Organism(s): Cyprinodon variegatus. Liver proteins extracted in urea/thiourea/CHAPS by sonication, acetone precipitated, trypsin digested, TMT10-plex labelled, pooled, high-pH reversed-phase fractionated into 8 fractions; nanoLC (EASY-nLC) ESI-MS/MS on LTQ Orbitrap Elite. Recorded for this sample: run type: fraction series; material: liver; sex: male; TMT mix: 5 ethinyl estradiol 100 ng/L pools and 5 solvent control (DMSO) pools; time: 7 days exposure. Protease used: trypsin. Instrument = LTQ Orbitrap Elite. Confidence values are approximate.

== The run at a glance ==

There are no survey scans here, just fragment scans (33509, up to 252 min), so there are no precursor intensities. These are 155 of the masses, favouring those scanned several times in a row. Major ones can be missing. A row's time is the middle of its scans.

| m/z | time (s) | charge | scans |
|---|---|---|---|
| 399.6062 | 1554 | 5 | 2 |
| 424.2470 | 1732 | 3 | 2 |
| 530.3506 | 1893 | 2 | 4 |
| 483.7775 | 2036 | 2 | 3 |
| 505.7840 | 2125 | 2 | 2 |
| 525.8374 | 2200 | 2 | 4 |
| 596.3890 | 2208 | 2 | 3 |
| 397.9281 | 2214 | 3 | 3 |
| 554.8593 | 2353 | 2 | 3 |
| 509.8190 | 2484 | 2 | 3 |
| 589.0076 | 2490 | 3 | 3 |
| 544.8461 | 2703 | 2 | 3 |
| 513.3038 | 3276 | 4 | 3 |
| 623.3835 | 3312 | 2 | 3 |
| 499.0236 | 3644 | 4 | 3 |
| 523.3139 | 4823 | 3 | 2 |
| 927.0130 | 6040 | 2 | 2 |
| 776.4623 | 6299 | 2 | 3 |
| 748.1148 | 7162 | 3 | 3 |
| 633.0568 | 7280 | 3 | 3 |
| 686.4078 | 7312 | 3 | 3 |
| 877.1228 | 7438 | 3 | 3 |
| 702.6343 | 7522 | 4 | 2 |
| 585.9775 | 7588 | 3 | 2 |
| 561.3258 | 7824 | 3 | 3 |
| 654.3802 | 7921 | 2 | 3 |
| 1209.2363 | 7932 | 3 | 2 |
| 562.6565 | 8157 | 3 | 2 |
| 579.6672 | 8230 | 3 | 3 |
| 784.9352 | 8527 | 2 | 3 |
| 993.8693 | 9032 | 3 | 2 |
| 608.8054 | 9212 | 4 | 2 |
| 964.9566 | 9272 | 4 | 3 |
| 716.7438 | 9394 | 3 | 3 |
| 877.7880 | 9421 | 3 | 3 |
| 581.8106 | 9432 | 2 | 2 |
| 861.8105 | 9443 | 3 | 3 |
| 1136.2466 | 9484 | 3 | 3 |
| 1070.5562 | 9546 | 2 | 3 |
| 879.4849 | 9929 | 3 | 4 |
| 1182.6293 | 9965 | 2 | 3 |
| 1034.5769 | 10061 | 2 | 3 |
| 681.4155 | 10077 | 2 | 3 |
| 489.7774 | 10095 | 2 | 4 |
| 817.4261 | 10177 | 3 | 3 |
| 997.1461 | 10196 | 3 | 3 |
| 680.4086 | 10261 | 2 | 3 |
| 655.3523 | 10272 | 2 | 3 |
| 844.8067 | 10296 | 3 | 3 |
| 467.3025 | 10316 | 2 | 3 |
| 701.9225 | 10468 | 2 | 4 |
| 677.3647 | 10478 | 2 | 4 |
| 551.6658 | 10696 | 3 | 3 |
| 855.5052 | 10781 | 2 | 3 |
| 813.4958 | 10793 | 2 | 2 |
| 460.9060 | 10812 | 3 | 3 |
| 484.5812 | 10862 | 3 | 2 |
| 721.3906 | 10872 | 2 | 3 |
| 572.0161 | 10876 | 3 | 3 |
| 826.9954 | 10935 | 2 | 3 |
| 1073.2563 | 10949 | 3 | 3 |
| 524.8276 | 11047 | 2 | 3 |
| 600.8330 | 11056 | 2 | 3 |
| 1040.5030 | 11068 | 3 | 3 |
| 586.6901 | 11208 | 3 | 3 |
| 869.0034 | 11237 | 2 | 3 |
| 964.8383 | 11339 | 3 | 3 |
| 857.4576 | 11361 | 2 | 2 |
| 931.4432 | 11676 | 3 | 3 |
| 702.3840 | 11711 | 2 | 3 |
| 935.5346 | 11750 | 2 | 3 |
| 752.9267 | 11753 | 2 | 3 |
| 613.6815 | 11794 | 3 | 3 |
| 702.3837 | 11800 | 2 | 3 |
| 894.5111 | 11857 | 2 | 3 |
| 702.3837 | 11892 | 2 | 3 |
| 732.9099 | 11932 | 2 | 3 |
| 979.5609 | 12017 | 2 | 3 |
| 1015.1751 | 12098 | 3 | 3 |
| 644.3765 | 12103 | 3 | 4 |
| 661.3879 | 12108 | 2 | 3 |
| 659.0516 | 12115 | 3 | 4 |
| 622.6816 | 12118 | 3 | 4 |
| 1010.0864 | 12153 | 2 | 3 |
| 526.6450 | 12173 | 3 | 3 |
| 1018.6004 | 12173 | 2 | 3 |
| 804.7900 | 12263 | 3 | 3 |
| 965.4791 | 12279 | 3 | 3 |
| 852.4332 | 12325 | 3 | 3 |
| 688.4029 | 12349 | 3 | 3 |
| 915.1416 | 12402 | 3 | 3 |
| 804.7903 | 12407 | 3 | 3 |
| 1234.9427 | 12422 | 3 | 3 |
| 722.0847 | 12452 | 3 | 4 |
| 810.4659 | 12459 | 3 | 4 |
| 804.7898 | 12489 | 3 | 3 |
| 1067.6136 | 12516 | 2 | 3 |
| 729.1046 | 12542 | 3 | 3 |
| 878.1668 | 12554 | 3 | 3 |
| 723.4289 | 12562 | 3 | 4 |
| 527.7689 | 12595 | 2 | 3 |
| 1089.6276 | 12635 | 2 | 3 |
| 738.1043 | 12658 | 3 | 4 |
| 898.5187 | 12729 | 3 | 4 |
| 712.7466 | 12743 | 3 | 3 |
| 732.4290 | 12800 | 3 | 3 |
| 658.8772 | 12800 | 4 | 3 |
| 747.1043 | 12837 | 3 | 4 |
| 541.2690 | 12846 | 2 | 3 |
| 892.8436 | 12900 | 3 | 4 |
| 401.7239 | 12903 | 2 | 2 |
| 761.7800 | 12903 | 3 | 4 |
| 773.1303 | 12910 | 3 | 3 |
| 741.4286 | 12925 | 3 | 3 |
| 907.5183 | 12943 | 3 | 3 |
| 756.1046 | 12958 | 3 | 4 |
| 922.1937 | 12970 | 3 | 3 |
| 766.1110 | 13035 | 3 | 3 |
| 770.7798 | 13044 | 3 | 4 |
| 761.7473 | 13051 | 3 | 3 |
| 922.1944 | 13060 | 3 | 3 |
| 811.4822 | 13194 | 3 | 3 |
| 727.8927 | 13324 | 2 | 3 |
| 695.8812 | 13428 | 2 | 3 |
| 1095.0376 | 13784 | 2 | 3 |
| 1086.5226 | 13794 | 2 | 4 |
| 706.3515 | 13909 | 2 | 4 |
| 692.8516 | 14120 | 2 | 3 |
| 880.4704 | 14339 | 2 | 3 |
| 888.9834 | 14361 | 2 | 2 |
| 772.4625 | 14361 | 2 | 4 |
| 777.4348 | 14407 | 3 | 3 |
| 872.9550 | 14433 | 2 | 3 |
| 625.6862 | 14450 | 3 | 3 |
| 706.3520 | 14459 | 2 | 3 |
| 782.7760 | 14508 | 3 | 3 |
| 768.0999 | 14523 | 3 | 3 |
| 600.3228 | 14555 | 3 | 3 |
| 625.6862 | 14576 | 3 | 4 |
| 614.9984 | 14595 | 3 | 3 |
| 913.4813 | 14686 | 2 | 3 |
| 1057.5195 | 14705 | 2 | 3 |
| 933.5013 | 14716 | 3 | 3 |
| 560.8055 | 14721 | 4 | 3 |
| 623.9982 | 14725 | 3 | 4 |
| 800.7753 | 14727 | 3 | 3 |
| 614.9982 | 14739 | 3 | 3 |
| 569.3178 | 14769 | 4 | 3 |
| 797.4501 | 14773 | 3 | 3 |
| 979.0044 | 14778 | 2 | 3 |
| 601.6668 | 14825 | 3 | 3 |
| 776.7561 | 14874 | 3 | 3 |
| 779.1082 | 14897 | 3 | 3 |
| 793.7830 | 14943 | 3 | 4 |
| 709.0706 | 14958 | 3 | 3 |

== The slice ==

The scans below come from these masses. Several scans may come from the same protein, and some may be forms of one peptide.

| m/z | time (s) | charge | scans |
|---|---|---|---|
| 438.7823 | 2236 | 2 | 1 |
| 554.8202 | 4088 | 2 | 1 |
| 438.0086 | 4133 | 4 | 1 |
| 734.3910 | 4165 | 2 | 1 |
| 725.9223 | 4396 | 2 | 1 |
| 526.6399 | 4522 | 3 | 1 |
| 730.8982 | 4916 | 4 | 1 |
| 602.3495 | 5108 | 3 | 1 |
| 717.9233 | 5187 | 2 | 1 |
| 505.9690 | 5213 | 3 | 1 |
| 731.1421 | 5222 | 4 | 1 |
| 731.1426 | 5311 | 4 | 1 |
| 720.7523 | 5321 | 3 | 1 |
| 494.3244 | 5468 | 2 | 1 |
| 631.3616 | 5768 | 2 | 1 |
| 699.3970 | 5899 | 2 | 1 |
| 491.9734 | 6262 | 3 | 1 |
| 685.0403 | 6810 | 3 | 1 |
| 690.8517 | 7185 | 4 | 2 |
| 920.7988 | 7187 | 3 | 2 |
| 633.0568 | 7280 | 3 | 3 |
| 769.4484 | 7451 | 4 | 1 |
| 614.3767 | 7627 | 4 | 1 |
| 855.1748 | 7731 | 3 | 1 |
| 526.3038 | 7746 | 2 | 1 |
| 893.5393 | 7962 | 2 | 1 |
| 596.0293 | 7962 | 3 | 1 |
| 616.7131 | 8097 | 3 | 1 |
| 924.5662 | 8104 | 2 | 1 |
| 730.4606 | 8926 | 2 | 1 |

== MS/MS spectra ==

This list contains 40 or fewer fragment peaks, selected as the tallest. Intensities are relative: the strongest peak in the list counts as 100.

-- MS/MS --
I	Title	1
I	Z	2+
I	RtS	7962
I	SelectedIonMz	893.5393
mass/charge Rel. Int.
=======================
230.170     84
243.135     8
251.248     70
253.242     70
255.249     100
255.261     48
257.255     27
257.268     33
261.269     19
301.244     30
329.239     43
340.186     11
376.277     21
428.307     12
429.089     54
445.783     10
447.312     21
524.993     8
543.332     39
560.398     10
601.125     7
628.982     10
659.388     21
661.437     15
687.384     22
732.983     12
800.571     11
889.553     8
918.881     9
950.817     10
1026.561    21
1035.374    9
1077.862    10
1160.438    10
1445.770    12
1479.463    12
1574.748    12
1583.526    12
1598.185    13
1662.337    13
Peak annotations:
230.170,intact tag
329.239,b(1)
543.332,b(3)
301.244,a(1)
687.384,b(5)
659.388,a(5)
376.277,y(1)
1026.561,b(8)
447.312,y(2)
661.437,y(4)
428.307,b(2)
340.186,PIE internal
560.398,y(3)
889.553,y(6)
Proposed sequence: [TMT6plex]-VVDGSPIEVTLAK[TMT6plex]
Certainty: 0.99
Runners-up: none close

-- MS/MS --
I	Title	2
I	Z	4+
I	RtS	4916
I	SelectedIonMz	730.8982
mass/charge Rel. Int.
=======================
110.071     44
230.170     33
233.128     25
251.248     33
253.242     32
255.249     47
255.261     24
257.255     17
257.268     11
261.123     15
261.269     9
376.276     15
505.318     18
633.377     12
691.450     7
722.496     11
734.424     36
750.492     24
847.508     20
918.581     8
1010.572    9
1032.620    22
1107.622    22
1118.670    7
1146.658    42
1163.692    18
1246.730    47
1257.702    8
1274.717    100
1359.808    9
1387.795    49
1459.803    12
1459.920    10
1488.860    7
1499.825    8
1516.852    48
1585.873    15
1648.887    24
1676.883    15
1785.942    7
Peak annotations:
1274.717,b(7)
1516.852,b(9)
1246.730,a(7)
110.071,imm H
1146.658,b(6)
734.424,y(4)
230.170,intact tag
233.128,PY-CO internal
1648.887,a(10)
750.492,b(2)
1107.622,y(7)
1032.620,b(5)
847.508,y(5)
505.318,y(2)
376.276,y(1)
261.123,PY internal
1676.883,b(10)
633.377,y(3)
722.496,a(2)
1010.572,y(6)
1499.825,b(9)-NH3
918.581,b(4)
1257.702,b(7)-NH3
1118.670,a(6)
1488.860,a(9)
Proposed sequence: [TMT6plex]-YK[TMT6plex]PANNQIEC[Carbamidomethyl]HPYLTQEK[TMT6plex]
Certainty: 0.99
Runners-up: none close

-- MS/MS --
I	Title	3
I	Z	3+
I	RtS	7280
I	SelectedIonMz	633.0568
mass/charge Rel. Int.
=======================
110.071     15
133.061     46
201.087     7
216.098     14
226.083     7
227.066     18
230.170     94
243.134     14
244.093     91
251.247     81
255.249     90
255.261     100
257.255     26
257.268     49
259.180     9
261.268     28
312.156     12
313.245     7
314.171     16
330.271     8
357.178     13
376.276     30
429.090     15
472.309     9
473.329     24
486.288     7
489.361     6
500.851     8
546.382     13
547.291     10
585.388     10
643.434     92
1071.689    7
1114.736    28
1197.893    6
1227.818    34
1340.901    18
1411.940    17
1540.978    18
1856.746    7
Peak annotations:
230.170,intact tag
643.434,y(4)
244.093,b(2)
1227.818,y(7)
376.276,y(1)
1114.736,y(6)
227.066,b(2)-NH3
1540.978,y(10)
1340.901,y(8)
1411.940,y(9)
314.171,IEA internal
216.098,a(2)
357.178,b(3)
546.382,y(3)
500.851,y(5)^2
226.083,b(2)-H2O
489.361,y(2)
Proposed sequence: DQIEAILNK[TMT6plex]PGLK[TMT6plex]
Certainty: 0.99
Runners-up: none close

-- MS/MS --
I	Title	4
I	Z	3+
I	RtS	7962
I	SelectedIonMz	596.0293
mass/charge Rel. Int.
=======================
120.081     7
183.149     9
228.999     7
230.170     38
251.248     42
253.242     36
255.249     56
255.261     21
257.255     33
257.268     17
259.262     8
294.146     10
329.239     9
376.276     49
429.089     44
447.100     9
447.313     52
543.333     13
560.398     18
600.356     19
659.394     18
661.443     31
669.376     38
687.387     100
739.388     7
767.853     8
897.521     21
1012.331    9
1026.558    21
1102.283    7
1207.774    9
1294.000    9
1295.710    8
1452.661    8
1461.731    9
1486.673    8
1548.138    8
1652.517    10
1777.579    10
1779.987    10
The same neutral mass as scan 1, at another charge and at about the same time. The peaks in common include scan 1's b(1), b(3), b(5), b(8), y(1), y(2), y(3) and y(4).
Peak annotations:
687.387,b(5)
447.313,y(2)
376.276,y(1)
669.376,b(5)-H2O
230.170,intact tag
661.443,y(4)
897.521,b(7)
1026.558,b(8)
600.356,b(4)
560.398,y(3)
659.394,a(5)
543.333,b(3)
329.239,b(1)
Proposed sequence: [TMT6plex]-VVDGSPIEVTLAK[TMT6plex]
Certainty: 0.99
Runners-up: none close

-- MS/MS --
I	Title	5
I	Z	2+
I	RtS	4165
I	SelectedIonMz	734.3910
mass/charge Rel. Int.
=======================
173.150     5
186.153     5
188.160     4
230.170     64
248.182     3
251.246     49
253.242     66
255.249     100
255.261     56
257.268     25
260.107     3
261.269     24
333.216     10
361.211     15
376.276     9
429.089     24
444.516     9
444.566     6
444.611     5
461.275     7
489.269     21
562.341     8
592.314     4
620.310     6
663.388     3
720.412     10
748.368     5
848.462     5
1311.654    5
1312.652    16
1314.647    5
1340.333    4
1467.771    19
Peak annotations:
230.170,intact tag
489.269,b(2)
1467.771,precursor
361.211,b(1)
720.412,y(5)
333.216,a(1)
376.276,y(1)
562.341,y(3)
461.275,a(2)
620.310,b(3)
848.462,y(6)
748.368,b(4)
592.314,a(3)
663.388,y(4)
Proposed sequence: [TMT6plex]-MQMQGTGEK[TMT6plex]
Certainty: 0.99
Runners-up: none close

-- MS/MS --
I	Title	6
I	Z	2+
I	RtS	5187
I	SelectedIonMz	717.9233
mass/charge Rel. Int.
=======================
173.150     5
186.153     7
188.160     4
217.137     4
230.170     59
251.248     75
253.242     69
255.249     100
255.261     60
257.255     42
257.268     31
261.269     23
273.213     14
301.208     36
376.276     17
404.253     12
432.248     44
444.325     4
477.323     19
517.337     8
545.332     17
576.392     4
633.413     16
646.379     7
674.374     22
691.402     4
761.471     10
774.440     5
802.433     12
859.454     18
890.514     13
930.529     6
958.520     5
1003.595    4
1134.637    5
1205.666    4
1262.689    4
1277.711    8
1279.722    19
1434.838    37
Peak annotations:
230.170,intact tag
432.248,b(2)
1434.838,precursor
301.208,b(1)
674.374,b(4)
477.323,y(2)
859.454,b(6)
545.332,b(3)
376.276,y(1)
633.413,y(4)
273.213,a(1)
890.514,y(6)
802.433,b(5)
404.253,a(2)
761.471,y(5)
517.337,a(3)
646.379,a(4)
930.529,a(7)
1134.637,y(8)
958.520,b(7)
774.440,a(5)
1003.595,y(7)
576.392,y(3)
Proposed sequence: [TMT6plex]-AMIEQGVTK[TMT6plex]
Certainty: 0.99
Runners-up: none close

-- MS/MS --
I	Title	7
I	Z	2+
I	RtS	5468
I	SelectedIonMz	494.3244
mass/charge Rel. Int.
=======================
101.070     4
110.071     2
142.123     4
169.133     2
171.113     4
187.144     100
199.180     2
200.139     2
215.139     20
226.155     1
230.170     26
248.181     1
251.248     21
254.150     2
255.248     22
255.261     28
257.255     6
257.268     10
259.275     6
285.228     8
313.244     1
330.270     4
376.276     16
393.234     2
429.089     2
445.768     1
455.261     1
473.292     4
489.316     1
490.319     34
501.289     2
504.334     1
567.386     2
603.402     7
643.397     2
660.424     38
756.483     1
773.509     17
Peak annotations:
187.144,a(2)
660.424,y(4)
490.319,y(2)
230.170,intact tag
215.139,b(2)
773.509,y(5)
376.276,y(1)
603.402,y(3)
473.292,y(2)-NH3
171.113,LG internal
643.397,y(4)-NH3
756.483,y(5)-NH3
Proposed sequence: TILGLNK[TMT6plex]
Certainty: 0.99
Runners-up: none close

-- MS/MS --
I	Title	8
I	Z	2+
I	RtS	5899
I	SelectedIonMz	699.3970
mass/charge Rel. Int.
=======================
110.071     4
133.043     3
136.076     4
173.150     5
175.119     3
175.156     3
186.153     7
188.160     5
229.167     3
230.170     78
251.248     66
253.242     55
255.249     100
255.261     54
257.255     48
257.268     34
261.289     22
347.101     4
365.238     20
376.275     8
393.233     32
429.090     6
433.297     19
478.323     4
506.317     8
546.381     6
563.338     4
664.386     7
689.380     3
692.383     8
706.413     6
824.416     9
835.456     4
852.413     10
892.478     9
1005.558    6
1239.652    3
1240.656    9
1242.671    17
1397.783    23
Peak annotations:
230.170,intact tag
393.233,b(1)
1397.783,precursor
365.238,a(1)
433.297,y(2)
852.413,b(5)
824.416,a(5)
892.478,y(6)
376.275,y(1)
692.383,b(4)
506.317,b(2)
664.386,a(4)
546.381,y(3)
1005.558,y(7)
706.413,y(4)
563.338,b(3)
478.323,a(2)
835.456,y(5)
347.101,GEC[Carbamidomethyl] internal
136.076,imm Y
689.380,y(4)-NH3
133.043,imm C(cam)
Proposed sequence: [TMT6plex]-YIGEC[Carbamidomethyl]IGK[TMT6plex]
Certainty: 0.99
Runners-up: none close

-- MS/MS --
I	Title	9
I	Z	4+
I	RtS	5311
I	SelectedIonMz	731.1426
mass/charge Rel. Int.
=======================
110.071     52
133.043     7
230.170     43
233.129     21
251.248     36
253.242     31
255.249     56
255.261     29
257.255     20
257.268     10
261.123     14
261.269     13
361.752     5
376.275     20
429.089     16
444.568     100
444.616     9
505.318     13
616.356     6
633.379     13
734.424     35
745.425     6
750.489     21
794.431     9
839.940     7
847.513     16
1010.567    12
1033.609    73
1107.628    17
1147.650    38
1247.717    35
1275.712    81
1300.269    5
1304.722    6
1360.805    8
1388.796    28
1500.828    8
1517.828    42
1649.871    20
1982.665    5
Against scan 2, the neutral mass is about 0.98 Da heavier. The peaks in common include that scan's b(2), y(1), y(2), y(3), y(4), y(5), y(6) and y(7). Moved by the same mass: that scan's b(5) to 1033.609, b(6) to 1147.650, b(7) to 1275.712, b(9) to 1517.828.
Peak annotations:
1275.712,b(7)
1033.609,b(5)
110.071,imm H
230.170,intact tag
1517.828,b(9)
1147.650,b(6)
1247.717,a(7)
734.424,y(4)
1388.796,b(8)
233.129,PY-CO internal
750.489,b(2)
376.275,y(1)
1107.628,y(7)
847.513,y(5)
261.123,PY internal
505.318,y(2)
633.379,y(3)
1010.567,y(6)
1360.805,a(8)
133.043,imm C(cam)
616.356,y(3)-NH3
Proposed sequence: [TMT6plex]-YK[TMT6plex]PAN[Deamidated]NQIEC[Carbamidomethyl]HPYLTQEK[TMT6plex]
Certainty: 0.90
Runners-up: [TMT6plex]-YK[TMT6plex]PANN[Deamidated]QIEC[Carbamidomethyl]HPYLTQEK[TMT6plex], 0.10

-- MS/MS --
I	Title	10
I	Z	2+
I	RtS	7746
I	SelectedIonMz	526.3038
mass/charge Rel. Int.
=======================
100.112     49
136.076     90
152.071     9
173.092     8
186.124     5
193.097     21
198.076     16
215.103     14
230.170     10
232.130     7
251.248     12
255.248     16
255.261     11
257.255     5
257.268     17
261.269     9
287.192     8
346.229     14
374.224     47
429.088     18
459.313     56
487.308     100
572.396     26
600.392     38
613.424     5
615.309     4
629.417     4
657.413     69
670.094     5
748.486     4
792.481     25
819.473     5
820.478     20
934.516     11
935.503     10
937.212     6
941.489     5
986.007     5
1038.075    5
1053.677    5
Peak annotations:
487.308,b(3)
136.076,imm Y
657.413,b(5)
459.313,a(3)
374.224,b(2)
600.392,b(4)
572.396,a(4)
792.481,a(6)
820.478,b(6)
346.229,a(2)
215.103,y(2)-NH3
934.516,b(7)
230.170,intact tag
287.192,b(1)
232.130,y(2)
629.417,a(5)
Proposed sequence: [TMT6plex]-GSLIGYNV
Certainty: 0.99
Runners-up: none close

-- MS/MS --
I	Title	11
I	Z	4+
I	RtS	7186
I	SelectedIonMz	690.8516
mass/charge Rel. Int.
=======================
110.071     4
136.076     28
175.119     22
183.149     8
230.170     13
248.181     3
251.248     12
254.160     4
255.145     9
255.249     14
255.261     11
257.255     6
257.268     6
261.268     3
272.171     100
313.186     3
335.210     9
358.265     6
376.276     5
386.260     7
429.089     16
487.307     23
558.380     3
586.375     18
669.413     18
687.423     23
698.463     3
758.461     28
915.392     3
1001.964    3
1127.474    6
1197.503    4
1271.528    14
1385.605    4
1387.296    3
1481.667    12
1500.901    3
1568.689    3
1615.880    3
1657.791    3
Peak annotations:
272.171,y(2)
136.076,imm Y
758.461,b(6)
487.307,b(3)
687.423,b(5)
175.119,y(1)
586.375,b(4)
669.413,b(5)-H2O
230.170,intact tag
255.145,y(2)-NH3
386.260,b(2)
358.265,a(2)
254.160,y(2)-H2O
1001.964,y(18)^2
915.392,y(8)-H2O
558.380,a(4)
Proposed sequence: [TMT6plex]-GVTVTAYSPLGSPDRPWASSDDPR
Certainty: 0.90
Runners-up: none close

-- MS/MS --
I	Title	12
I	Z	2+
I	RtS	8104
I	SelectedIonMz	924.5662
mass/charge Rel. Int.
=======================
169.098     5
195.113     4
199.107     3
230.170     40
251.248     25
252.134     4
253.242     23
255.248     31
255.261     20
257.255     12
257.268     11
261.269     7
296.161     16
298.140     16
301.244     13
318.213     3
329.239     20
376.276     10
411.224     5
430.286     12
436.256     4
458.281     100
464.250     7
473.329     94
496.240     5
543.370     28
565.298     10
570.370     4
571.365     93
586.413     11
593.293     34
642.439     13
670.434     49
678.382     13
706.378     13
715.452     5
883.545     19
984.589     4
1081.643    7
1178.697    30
Peak annotations:
458.281,b(2)
473.329,y(2)
571.365,b(3)
670.434,b(4)
230.170,intact tag
593.293,PPTPAE internal
1178.697,y(9)
543.370,a(3)
329.239,b(1)
883.545,y(6)
298.140,PAE internal
296.161,PPT internal
642.439,a(4)
301.244,a(1)
430.286,a(2)
586.413,y(3)
376.276,y(1)
1081.643,y(8)
464.250,PPTPA internal
715.452,y(4)
169.098,PA internal
411.224,PAEI internal
496.240,PTPAE internal
984.589,y(7)
195.113,PP internal
199.107,PT internal
Proposed sequence: [TMT6plex]-VELVPPTPAEIPK[TMT6plex]
Certainty: 0.99
Runners-up: none close

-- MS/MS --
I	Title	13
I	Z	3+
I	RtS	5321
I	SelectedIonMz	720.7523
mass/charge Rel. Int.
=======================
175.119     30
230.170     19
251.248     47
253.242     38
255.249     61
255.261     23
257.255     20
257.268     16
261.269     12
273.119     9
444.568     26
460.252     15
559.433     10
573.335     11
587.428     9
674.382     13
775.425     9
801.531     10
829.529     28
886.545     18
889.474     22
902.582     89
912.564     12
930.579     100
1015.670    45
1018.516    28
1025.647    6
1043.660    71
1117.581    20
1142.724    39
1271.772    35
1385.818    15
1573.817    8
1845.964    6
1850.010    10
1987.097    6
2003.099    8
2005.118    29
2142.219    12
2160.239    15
Peak annotations:
930.579,b(6)
902.582,a(6)
1043.660,b(7)
1015.670,a(7)
1142.724,b(8)
1271.772,b(9)
175.119,y(1)
1018.516,y(9)
829.529,b(5)
889.474,y(8)
1117.581,y(10)
230.170,intact tag
460.252,y(4)
1385.818,b(10)
2160.239,precursor
674.382,y(6)
912.564,b(6)-H2O
573.335,y(5)
801.531,a(5)
559.433,a(1)
273.119,y(2)-NH3
587.428,b(1)
775.425,y(7)
1573.817,y(16)
1025.647,b(7)-H2O
Proposed sequence: [TMT6plex]-K[TMT6plex]AGGGTIVENTTLGIDR
Certainty: 0.75
Runners-up: another sequence or form, 0.25

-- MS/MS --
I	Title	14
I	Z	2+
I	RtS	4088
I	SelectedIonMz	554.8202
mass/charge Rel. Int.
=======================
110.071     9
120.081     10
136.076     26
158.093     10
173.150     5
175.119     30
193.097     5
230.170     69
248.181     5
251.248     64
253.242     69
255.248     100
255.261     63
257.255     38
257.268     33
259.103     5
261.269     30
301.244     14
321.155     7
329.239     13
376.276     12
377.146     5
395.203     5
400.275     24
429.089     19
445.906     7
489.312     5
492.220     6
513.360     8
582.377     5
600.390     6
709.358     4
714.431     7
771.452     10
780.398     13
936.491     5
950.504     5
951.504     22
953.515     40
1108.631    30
Peak annotations:
230.170,intact tag
175.119,y(1)
1108.631,precursor
136.076,imm Y
400.275,b(2)
301.244,a(1)
780.398,y(7)
329.239,b(1)
158.093,y(1)-NH3
771.452,b(6)
513.360,b(3)
714.431,b(5)
321.155,y(2)-NH3
600.390,b(4)
492.220,y(4)-NH3
395.203,y(3)
582.377,b(4)-H2O
259.103,SNG internal
709.358,y(6)
Proposed sequence: [TMT6plex]-VAISNGYR
Certainty: 0.99
Runners-up: none close

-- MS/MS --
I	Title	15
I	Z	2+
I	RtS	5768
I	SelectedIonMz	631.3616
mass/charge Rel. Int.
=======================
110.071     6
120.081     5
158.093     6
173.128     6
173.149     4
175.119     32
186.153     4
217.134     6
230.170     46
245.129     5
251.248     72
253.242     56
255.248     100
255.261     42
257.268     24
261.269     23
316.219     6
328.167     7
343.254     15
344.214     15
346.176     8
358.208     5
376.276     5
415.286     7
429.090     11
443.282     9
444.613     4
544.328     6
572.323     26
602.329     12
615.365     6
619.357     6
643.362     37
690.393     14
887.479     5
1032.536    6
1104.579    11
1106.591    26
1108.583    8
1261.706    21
Peak annotations:
230.170,intact tag
643.362,b(4)
175.119,y(1)
572.323,b(3)
1261.706,precursor
344.214,b(1)
690.393,y(6)
602.329,y(5)-NH3
443.282,b(2)
346.176,PFT internal
328.167,PFT-H2O internal
415.286,a(2)
544.328,a(3)
158.093,y(1)-NH3
615.365,a(4)
316.219,a(1)
619.357,y(5)
358.208,y(3)-NH3
120.081,imm F
887.479,b(6)
Proposed sequence: [TMT6plex]-NVEAPFTVR
Certainty: 0.99
Runners-up: none close

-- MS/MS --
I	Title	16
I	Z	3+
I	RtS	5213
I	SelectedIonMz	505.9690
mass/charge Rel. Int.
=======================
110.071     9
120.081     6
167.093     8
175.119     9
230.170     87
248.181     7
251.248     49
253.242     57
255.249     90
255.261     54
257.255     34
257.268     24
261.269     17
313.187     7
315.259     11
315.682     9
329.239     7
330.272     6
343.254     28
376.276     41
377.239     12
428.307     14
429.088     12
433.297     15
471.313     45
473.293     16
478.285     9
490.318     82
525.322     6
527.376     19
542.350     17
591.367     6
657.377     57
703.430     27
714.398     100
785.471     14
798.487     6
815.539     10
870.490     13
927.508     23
Peak annotations:
714.398,b(5)
230.170,intact tag
490.318,y(2)
657.377,b(4)
471.313,b(2)
376.276,y(1)
343.254,b(1)
703.430,y(5)
927.508,b(8)
542.350,b(3)
473.293,y(2)-NH3
785.471,y(6)-NH3
870.490,b(7)
315.259,a(1)
313.187,VGGV internal
525.322,b(3)-NH3
Proposed sequence: [TMT6plex]-LQADGVGGVNK[TMT6plex]
Certainty: 0.99
Runners-up: none close

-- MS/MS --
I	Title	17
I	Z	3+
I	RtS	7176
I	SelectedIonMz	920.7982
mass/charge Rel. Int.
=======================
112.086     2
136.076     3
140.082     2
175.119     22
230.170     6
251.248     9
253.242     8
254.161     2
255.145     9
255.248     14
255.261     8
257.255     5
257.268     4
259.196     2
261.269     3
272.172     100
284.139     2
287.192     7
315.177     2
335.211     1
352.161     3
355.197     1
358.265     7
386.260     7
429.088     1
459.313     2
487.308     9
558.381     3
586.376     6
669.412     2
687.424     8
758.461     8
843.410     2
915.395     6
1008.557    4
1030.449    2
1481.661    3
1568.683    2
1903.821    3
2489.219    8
The same neutral mass as scan 11, in a different charge state and at about the same time. The peaks in common include scan 11's b(2), b(3), b(4), b(5), b(6), y(1) and y(2).
Peak annotations:
272.172,y(2)
175.119,y(1)
487.308,b(3)
255.145,y(2)-NH3
2489.219,b(22)
687.424,b(5)
758.461,b(6)
386.260,b(2)
287.192,b(1)
358.265,a(2)
586.376,b(4)
230.170,intact tag
915.395,y(8)-H2O
1008.557,b(8)
558.381,a(4)
136.076,imm Y
254.161,y(2)-H2O
459.313,a(3)
112.086,imm R-NH3
284.139,PW internal
669.412,b(5)-H2O
259.196,a(1)
355.197,SPLG internal
Proposed sequence: [TMT6plex]-GVTVTAYSPLGSPDRPWASSDDPR
Certainty: 0.90
Runners-up: none close

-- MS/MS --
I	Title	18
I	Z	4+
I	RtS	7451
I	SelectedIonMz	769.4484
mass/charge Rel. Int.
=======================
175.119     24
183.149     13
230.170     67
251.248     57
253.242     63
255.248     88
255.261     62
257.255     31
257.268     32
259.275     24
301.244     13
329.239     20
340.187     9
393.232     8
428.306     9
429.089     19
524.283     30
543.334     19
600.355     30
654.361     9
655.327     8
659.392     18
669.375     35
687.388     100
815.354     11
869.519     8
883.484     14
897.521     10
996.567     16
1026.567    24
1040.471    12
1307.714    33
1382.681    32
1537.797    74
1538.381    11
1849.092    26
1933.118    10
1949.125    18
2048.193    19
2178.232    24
Against scan 4, this peptide measures about 1288.70 Da heavier. Shared peaks include scan 4's b(1), b(3), b(4), b(5), b(7) and b(8). Moved by the same mass: scan 4's y(3) to 1849.092 (y(12) here).
Peak annotations:
687.388,b(5)
230.170,intact tag
669.375,b(5)-H2O
1307.714,y(9)
524.283,y(4)
600.355,b(4)
1849.092,y(12)
1026.567,b(8)
175.119,y(1)
329.239,b(1)
543.334,b(3)
659.392,a(5)
996.567,y(6)
301.244,a(1)
1933.118,y(13)-NH3
897.521,b(7)
340.187,PIE internal
654.361,y(9)^2
428.306,b(2)
Proposed sequence: [TMT6plex]-VVDGSPIEVTLAK[TMT6plex]PVDK[TMT6plex]DSYVR
Certainty: 0.99
Runners-up: none close

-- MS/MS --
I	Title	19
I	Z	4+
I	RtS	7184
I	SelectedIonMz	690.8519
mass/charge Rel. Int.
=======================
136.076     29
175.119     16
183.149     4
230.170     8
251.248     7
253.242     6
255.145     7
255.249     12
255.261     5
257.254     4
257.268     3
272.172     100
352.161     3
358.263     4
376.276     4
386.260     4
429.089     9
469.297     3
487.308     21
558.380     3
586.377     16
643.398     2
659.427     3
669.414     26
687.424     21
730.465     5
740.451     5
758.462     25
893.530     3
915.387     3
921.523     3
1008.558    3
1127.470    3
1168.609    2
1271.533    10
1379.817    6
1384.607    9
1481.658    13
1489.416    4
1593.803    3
Same precursor as scan 11 and at about the same time. The peaks in common include scan 11's b(2), b(3), b(4), b(5), b(6), y(1) and y(2).
Peak annotations:
272.172,y(2)
136.076,imm Y
669.414,b(5)-H2O
758.462,b(6)
487.308,b(3)
687.424,b(5)
175.119,y(1)
586.377,b(4)
230.170,intact tag
255.145,y(2)-NH3
740.451,b(6)-H2O
730.465,a(6)
386.260,b(2)
358.263,a(2)
915.387,y(8)-H2O
893.530,a(7)
558.380,a(4)
659.427,a(5)
1008.558,b(8)
469.297,b(3)-H2O
921.523,b(7)
Proposed sequence: [TMT6plex]-GVTVTAYSPLGSPDRPWASSDDPR
Certainty: 0.90
Runners-up: none close

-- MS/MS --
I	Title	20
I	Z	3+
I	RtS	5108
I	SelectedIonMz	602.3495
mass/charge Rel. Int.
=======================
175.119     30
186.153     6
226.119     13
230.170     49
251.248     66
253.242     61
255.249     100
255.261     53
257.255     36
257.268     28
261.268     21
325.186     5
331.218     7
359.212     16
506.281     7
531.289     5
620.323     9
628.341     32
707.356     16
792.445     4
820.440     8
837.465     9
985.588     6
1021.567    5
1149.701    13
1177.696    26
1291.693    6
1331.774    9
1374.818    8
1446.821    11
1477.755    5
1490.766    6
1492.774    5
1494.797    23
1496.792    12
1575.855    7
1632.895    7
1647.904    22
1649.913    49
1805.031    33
Peak annotations:
230.170,intact tag
1805.031,precursor
628.341,y(6)
175.119,y(1)
1177.696,b(6)
359.212,b(1)
707.356,b(4)
1149.701,a(6)
226.119,PGA internal
1446.821,y(11)
620.323,b(3)
1331.774,b(8)
820.440,b(5)
331.218,a(1)
506.281,b(2)
325.186,PGAV internal
531.289,y(5)
792.445,a(5)
Proposed sequence: [TMT6plex]-EFNSLK[TMT6plex]PGAVER
Certainty: 0.99
Runners-up: none close

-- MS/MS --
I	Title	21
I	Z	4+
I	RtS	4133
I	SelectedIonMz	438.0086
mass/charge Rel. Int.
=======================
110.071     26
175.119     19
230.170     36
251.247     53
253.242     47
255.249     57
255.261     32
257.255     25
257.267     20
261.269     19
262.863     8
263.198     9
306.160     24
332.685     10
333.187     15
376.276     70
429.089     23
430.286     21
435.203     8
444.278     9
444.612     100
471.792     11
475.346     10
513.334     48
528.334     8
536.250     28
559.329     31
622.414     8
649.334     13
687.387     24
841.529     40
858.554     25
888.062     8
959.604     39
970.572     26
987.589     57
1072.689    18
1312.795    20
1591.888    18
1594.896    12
Peak annotations:
841.529,b(3)-NH3
230.170,intact tag
536.250,y(4)
970.572,b(4)-NH3
858.554,b(3)
306.160,y(2)
175.119,y(1)
649.334,y(5)
435.203,y(3)
Proposed sequence: [TMT6plex]-K[TMT6plex]RDEILTEMR
Certainty: 0.99
Runners-up: none close

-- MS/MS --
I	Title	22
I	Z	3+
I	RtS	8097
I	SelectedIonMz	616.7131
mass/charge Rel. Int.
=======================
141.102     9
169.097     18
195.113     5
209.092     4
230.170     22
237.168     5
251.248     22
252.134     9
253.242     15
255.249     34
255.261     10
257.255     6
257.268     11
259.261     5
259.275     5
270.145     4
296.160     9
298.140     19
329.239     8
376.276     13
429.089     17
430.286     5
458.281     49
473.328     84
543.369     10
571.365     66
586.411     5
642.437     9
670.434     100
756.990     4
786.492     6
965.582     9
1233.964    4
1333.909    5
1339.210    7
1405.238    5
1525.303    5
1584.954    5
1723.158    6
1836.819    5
The same neutral mass as scan 12, at another charge and at about the same time. Recurring here: scan 12's b(1), b(2), b(3), b(4), y(1), y(2) and y(3).
Peak annotations:
670.434,b(4)
473.328,y(2)
571.365,b(3)
458.281,b(2)
230.170,intact tag
298.140,PAE internal
169.097,PA internal
376.276,y(1)
543.369,a(3)
965.582,b(7)
296.160,PPT internal
141.102,PA-CO internal
642.437,a(4)
252.134,TPA-H2O internal
329.239,b(1)
786.492,y(5)
430.286,a(2)
195.113,PP internal
237.168,y(2)^2
586.411,y(3)
270.145,TPA internal
Proposed sequence: [TMT6plex]-VELVPPTPAEIPK[TMT6plex]
Certainty: 0.99
Runners-up: none close

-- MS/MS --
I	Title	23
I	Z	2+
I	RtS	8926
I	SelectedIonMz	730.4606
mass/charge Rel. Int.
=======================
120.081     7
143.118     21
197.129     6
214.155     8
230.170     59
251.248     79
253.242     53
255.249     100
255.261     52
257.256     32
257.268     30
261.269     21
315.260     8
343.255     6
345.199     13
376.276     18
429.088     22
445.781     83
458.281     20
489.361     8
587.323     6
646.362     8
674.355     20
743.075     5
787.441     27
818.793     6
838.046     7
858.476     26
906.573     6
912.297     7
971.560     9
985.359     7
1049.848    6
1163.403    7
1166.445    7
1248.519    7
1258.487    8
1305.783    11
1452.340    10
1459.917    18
Peak annotations:
230.170,intact tag
787.441,b(5)
858.476,b(6)
674.355,b(4)
458.281,b(2)
1459.917,precursor
376.276,y(1)
971.560,b(7)
489.361,y(2)
646.362,a(4)
315.260,a(1)
587.323,b(3)
343.255,b(1)
Proposed sequence: [TMT6plex]-LDESLALLK[TMT6plex]
Certainty: 0.99
Runners-up: none close

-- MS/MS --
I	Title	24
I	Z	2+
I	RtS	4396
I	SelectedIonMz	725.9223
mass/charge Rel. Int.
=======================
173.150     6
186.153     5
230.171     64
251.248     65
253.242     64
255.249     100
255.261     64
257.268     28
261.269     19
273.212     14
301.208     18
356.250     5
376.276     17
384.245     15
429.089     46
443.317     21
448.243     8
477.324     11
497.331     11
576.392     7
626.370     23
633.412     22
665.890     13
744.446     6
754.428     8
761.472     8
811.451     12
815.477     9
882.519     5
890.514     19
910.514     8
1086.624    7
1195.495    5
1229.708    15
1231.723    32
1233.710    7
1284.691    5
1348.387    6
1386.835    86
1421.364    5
Relative to scan 6, the neutral mass is about 16.00 Da heavier. The peaks in common include scan 6's b(1), y(1), y(2), y(3), y(4), y(5) and y(6). Shifted by that mass: scan 6's b(2) to 448.243.
Peak annotations:
230.171,intact tag
626.370,b(4)-CH4SO
633.412,y(4)
890.514,y(6)
301.208,b(1)
376.276,y(1)
384.245,b(2)-CH4SO
273.212,a(1)
811.451,b(6)-CH4SO
497.331,b(3)-CH4SO
477.324,y(2)
448.243,b(2)
754.428,b(5)-CH4SO
910.514,b(7)-CH4SO
761.472,y(5)
576.392,y(3)
744.446,y(5)-NH3
Proposed sequence: [TMT6plex]-AM[Oxidation]IEQGVTK[TMT6plex]
Certainty: 0.90
Runners-up: none close

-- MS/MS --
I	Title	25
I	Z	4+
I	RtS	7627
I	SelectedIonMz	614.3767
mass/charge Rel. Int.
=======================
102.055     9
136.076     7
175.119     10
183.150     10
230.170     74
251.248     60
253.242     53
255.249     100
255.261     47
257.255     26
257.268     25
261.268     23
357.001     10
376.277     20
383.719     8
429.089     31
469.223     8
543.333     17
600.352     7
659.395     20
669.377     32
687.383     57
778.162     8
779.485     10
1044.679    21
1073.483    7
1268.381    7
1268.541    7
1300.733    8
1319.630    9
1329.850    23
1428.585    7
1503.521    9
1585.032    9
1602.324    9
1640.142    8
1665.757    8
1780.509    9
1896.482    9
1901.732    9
Relative to scan 18, this peptide measures about 620.29 Da lighter. Recurring here: that scan's b(3), b(4) and b(5). Moved by the same mass: scan 18's y(6) to 376.277 (y(1) here).
Peak annotations:
230.170,intact tag
687.383,b(5)
669.377,b(5)-H2O
1329.850,y(8)
1044.679,y(5)
376.277,y(1)
659.395,a(5)
543.333,b(3)
779.485,y(10)^2
102.055,imm E
600.352,b(4)
Proposed sequence: [TMT6plex]-VVDGSPIEVTLAK[TMT6plex]PVDK[TMT6plex]
Certainty: 0.90
Runners-up: none close

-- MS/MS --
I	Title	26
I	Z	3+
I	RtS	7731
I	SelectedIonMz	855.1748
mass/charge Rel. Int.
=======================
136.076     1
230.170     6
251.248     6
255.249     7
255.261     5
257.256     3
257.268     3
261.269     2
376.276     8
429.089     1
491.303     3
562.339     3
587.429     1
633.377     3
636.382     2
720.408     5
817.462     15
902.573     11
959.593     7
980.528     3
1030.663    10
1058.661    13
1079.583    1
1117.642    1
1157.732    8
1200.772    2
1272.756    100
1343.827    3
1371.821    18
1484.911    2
Peak annotations:
1272.756,b(8)
1371.821,b(9)
817.462,y(6)
1058.661,b(6)
902.573,b(4)
1030.663,a(6)
1157.732,b(7)
376.276,y(1)
959.593,b(5)
230.170,intact tag
720.408,y(5)
562.339,y(3)
1343.827,a(9)
633.377,y(4)
980.528,y(7)
491.303,y(2)
1484.911,b(10)
136.076,imm Y
587.429,b(1)
Proposed sequence: [TMT6plex]-K[TMT6plex]VTDGVVDVIVYPSAADK[TMT6plex]
Certainty: 0.99
Runners-up: none close

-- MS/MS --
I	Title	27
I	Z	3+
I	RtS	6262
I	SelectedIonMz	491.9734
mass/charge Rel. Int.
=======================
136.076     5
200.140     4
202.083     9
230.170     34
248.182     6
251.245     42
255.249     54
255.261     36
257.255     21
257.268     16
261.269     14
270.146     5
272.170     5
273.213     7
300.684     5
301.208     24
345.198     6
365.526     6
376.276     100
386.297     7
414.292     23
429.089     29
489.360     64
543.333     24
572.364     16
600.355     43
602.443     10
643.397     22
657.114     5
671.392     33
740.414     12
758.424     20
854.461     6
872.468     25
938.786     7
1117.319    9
Peak annotations:
376.276,y(1)
489.360,y(2)
600.355,b(4)
230.170,intact tag
671.392,b(5)
872.468,b(7)
543.333,b(3)
301.208,b(1)
414.292,b(2)
643.397,a(5)
758.424,b(6)
572.364,a(4)
740.414,b(6)-H2O
602.443,y(3)
202.083,SN internal
273.213,a(1)
386.297,a(2)
854.461,b(7)-H2O
Proposed sequence: [TMT6plex]-AIEGASNLIK[TMT6plex]
Certainty: 0.99
Runners-up: none close

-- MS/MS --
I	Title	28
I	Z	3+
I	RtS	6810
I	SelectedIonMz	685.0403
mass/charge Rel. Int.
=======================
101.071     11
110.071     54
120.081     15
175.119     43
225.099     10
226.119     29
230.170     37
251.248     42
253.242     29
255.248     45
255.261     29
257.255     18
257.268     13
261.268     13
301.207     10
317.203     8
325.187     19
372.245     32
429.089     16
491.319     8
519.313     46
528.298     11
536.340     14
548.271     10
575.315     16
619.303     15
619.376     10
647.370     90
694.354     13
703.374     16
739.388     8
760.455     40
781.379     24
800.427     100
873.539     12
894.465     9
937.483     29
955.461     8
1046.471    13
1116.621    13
Peak annotations:
800.427,y(7)
647.370,b(4)
110.071,imm H
519.313,b(3)
175.119,y(1)
760.455,b(5)
230.170,intact tag
372.245,b(2)
226.119,PQ internal
937.483,y(8)
325.187,PQV internal
575.315,y(5)
703.374,y(6)
120.081,imm F
1116.621,b(8)
873.539,b(6)
101.071,imm Q
619.376,a(4)
301.207,b(1)
491.319,a(3)
Proposed sequence: [TMT6plex]-AAFQLLQDHPQVVSDR
Certainty: 0.99
Runners-up: none close

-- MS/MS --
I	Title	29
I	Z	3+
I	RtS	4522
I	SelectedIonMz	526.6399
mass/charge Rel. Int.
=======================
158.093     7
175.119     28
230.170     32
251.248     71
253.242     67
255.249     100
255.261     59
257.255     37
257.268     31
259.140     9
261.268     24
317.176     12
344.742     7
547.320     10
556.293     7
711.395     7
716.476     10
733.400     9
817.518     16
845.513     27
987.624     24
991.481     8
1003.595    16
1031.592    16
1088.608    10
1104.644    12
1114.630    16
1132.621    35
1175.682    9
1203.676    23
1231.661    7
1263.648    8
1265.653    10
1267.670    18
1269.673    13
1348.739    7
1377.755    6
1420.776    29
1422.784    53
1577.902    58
Peak annotations:
1577.902,precursor
230.170,intact tag
175.119,y(1)
845.513,b(3)
1203.676,b(6)
1031.592,b(4)
817.518,a(3)
1003.595,a(4)
1114.630,b(5)-H2O
547.320,y(5)
716.476,b(2)
733.400,y(6)
1175.682,a(6)
259.140,y(2)-NH3
991.481,y(8)
158.093,y(1)-NH3
Proposed sequence: [TMT6plex]-K[TMT6plex]EEWTAVTR
Certainty: 0.99
Runners-up: none close

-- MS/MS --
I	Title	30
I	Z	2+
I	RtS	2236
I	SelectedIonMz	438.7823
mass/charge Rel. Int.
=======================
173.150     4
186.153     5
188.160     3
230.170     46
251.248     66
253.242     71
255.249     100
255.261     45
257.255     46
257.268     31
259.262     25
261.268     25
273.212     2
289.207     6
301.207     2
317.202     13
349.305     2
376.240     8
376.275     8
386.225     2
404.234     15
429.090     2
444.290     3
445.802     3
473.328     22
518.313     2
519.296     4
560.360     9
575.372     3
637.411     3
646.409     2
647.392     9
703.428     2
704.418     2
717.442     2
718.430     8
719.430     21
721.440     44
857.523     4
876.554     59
Peak annotations: no ion series assigned
Proposed sequence: not identified

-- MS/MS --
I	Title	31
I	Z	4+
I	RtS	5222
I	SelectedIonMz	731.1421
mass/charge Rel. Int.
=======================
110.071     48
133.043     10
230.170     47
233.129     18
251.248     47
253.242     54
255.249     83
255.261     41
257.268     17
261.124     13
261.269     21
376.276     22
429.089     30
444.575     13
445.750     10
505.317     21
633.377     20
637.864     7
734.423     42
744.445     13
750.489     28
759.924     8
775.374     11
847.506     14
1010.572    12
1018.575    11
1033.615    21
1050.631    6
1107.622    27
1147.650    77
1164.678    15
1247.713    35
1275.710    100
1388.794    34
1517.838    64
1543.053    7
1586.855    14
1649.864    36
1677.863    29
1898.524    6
The same precursor as scan 9. Shared peaks include that scan's b(9), y(1), y(2), y(3), y(4), y(5), y(6) and y(7).
Peak annotations:
1275.710,b(7)
1147.650,b(6)
1517.838,b(9)
110.071,imm H
230.170,intact tag
734.423,y(4)
1649.864,a(10)
1247.713,a(7)
1388.794,b(8)
1677.863,b(10)
750.489,b(2)
1107.622,y(7)
376.276,y(1)
1033.615,b(5)
505.317,y(2)
633.377,y(3)
233.129,PY-CO internal
847.506,y(5)
261.124,PY internal
1010.572,y(6)
133.043,imm C(cam)
Proposed sequence: [TMT6plex]-YK[TMT6plex]PAN[Deamidated]NQIEC[Carbamidomethyl]HPYLTQEK[TMT6plex]
Certainty: 0.80
Runners-up: [TMT6plex]-YK[TMT6plex]PANN[Deamidated]QIEC[Carbamidomethyl]HPYLTQEK[TMT6plex], 0.20

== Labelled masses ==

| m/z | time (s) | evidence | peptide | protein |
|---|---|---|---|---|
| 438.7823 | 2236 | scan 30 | no label | - |
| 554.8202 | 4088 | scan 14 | [TMT6plex]-VAISNGYR | aldose reductase (A0A3Q2FHM3) |
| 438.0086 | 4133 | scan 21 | [TMT6plex]-K[TMT6plex]RDEILTEMR | APOBEC1 complementation factor (A0A3Q2CSH6) |
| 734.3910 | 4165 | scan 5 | [TMT6plex]-MQMQGTGEK[TMT6plex] | Mitochondrial basic amino acids transporter (A0A3Q2D4B2) |
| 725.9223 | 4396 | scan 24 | [TMT6plex]-AM[Oxidation]IEQGVTK[TMT6plex] | aldose reductase (A0A3Q2FHM3) |
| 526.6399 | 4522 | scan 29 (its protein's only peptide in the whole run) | [TMT6plex]-K[TMT6plex]EEWTAVTR | Protein kinase C and casein kinase substrate in neurons 3 (A0A3Q2CI88) (rests on one peptide) |
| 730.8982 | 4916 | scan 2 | [TMT6plex]-YK[TMT6plex]PANNQIEC[Carbamidomethyl]HPYLTQEK[TMT6plex] | aldose reductase (A0A3Q2FHM3) |
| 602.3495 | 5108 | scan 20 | [TMT6plex]-EFNSLK[TMT6plex]PGAVER | APOBEC1 complementation factor (A0A3Q2CSH6) |
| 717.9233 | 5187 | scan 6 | [TMT6plex]-AMIEQGVTK[TMT6plex] | aldose reductase (A0A3Q2FHM3) |
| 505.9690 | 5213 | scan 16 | [TMT6plex]-LQADGVGGVNK[TMT6plex] | Mitochondrial basic amino acids transporter (A0A3Q2D4B2) |
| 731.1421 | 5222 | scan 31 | [TMT6plex]-YK[TMT6plex]PAN[Deamidated]NQIEC[Carbamidomethyl]HPYLTQEK[TMT6plex] (site uncertain) | aldose reductase (A0A3Q2FHM3) |
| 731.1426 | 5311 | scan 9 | [TMT6plex]-YK[TMT6plex]PAN[Deamidated]NQIEC[Carbamidomethyl]HPYLTQEK[TMT6plex] (site uncertain) | aldose reductase (A0A3Q2FHM3) |
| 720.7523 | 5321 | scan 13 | [TMT6plex]-K[TMT6plex]AGGGTIVENTTLGIDR (uncertain) | - |
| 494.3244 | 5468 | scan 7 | TILGLNK[TMT6plex] | aldose reductase (A0A3Q2FHM3) |
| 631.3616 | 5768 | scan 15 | [TMT6plex]-NVEAPFTVR | Uncharacterized protein (A0A3Q2CF87) |
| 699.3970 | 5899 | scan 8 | [TMT6plex]-YIGEC[Carbamidomethyl]IGK[TMT6plex] | ATP synthase subunit g (A0A3Q2G031) |
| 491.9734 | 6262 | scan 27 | [TMT6plex]-AIEGASNLIK[TMT6plex] | ATP synthase subunit g (A0A3Q2G031) |
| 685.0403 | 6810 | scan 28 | [TMT6plex]-AAFQLLQDHPQVVSDR | Uncharacterized protein (A0A3Q2CF87) |
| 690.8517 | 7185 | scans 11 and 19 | [TMT6plex]-GVTVTAYSPLGSPDRPWASSDDPR | aldose reductase (A0A3Q2FHM3) |
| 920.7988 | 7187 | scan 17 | [TMT6plex]-GVTVTAYSPLGSPDRPWASSDDPR | aldose reductase (A0A3Q2FHM3) |
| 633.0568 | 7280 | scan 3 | DQIEAILNK[TMT6plex]PGLK[TMT6plex] | aldose reductase (A0A3Q2FHM3) |
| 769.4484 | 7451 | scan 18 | [TMT6plex]-VVDGSPIEVTLAK[TMT6plex]PVDK[TMT6plex]DSYVR | APOBEC1 complementation factor (A0A3Q2CSH6) |
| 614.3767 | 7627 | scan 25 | [TMT6plex]-VVDGSPIEVTLAK[TMT6plex]PVDK[TMT6plex] | APOBEC1 complementation factor (A0A3Q2CSH6) |
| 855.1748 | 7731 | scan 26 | [TMT6plex]-K[TMT6plex]VTDGVVDVIVYPSAADK[TMT6plex] | APOBEC1 complementation factor (A0A3Q2CSH6) |
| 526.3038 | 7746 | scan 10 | [TMT6plex]-GSLIGYNV | ATP synthase subunit g (A0A3Q2G031) |
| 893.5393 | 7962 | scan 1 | [TMT6plex]-VVDGSPIEVTLAK[TMT6plex] | APOBEC1 complementation factor (A0A3Q2CSH6) |
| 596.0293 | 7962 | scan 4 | [TMT6plex]-VVDGSPIEVTLAK[TMT6plex] | APOBEC1 complementation factor (A0A3Q2CSH6) |
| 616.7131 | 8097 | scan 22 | [TMT6plex]-VELVPPTPAEIPK[TMT6plex] | ATP synthase subunit g (A0A3Q2G031) |
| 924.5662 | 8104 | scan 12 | [TMT6plex]-VELVPPTPAEIPK[TMT6plex] | ATP synthase subunit g (A0A3Q2G031) |
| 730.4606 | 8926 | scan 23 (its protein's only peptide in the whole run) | [TMT6plex]-LDESLALLK[TMT6plex] | Dynactin subunit 1 (A0A3Q2CP40) (rests on one peptide) |

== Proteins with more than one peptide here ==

- Scans 1, 4, 18, 20, 21, 25 and 26: 6 peptides of APOBEC1 complementation factor (A0A3Q2CSH6). These scans cover residues 149-176, 251-262 and 291-312 of its 602 residues.
- Scans 2, 3, 6, 7, 9, 11, 14, 17, 19, 24 and 31: 6 peptides of aldose reductase (A0A3Q2FHM3). These scans cover residues 34-41, 61-69, 165-195, 204-227 and 288-294 of its 316 residues.
- Scans 5 and 16: 2 peptides of Mitochondrial basic amino acids transporter (A0A3Q2D4B2). These scans cover residues 120-128 and 221-231 of its 310 residues.
- Scans 8, 10, 12, 22 and 27: 4 peptides of ATP synthase subunit g (A0A3Q2G031). These scans cover residues 36-58 and 88-103 of its 103 residues.
- Scans 15 and 28: 2 peptides of Uncharacterized protein (A0A3Q2CF87). These scans cover residues 113-121 and 231-246 of its 387 residues.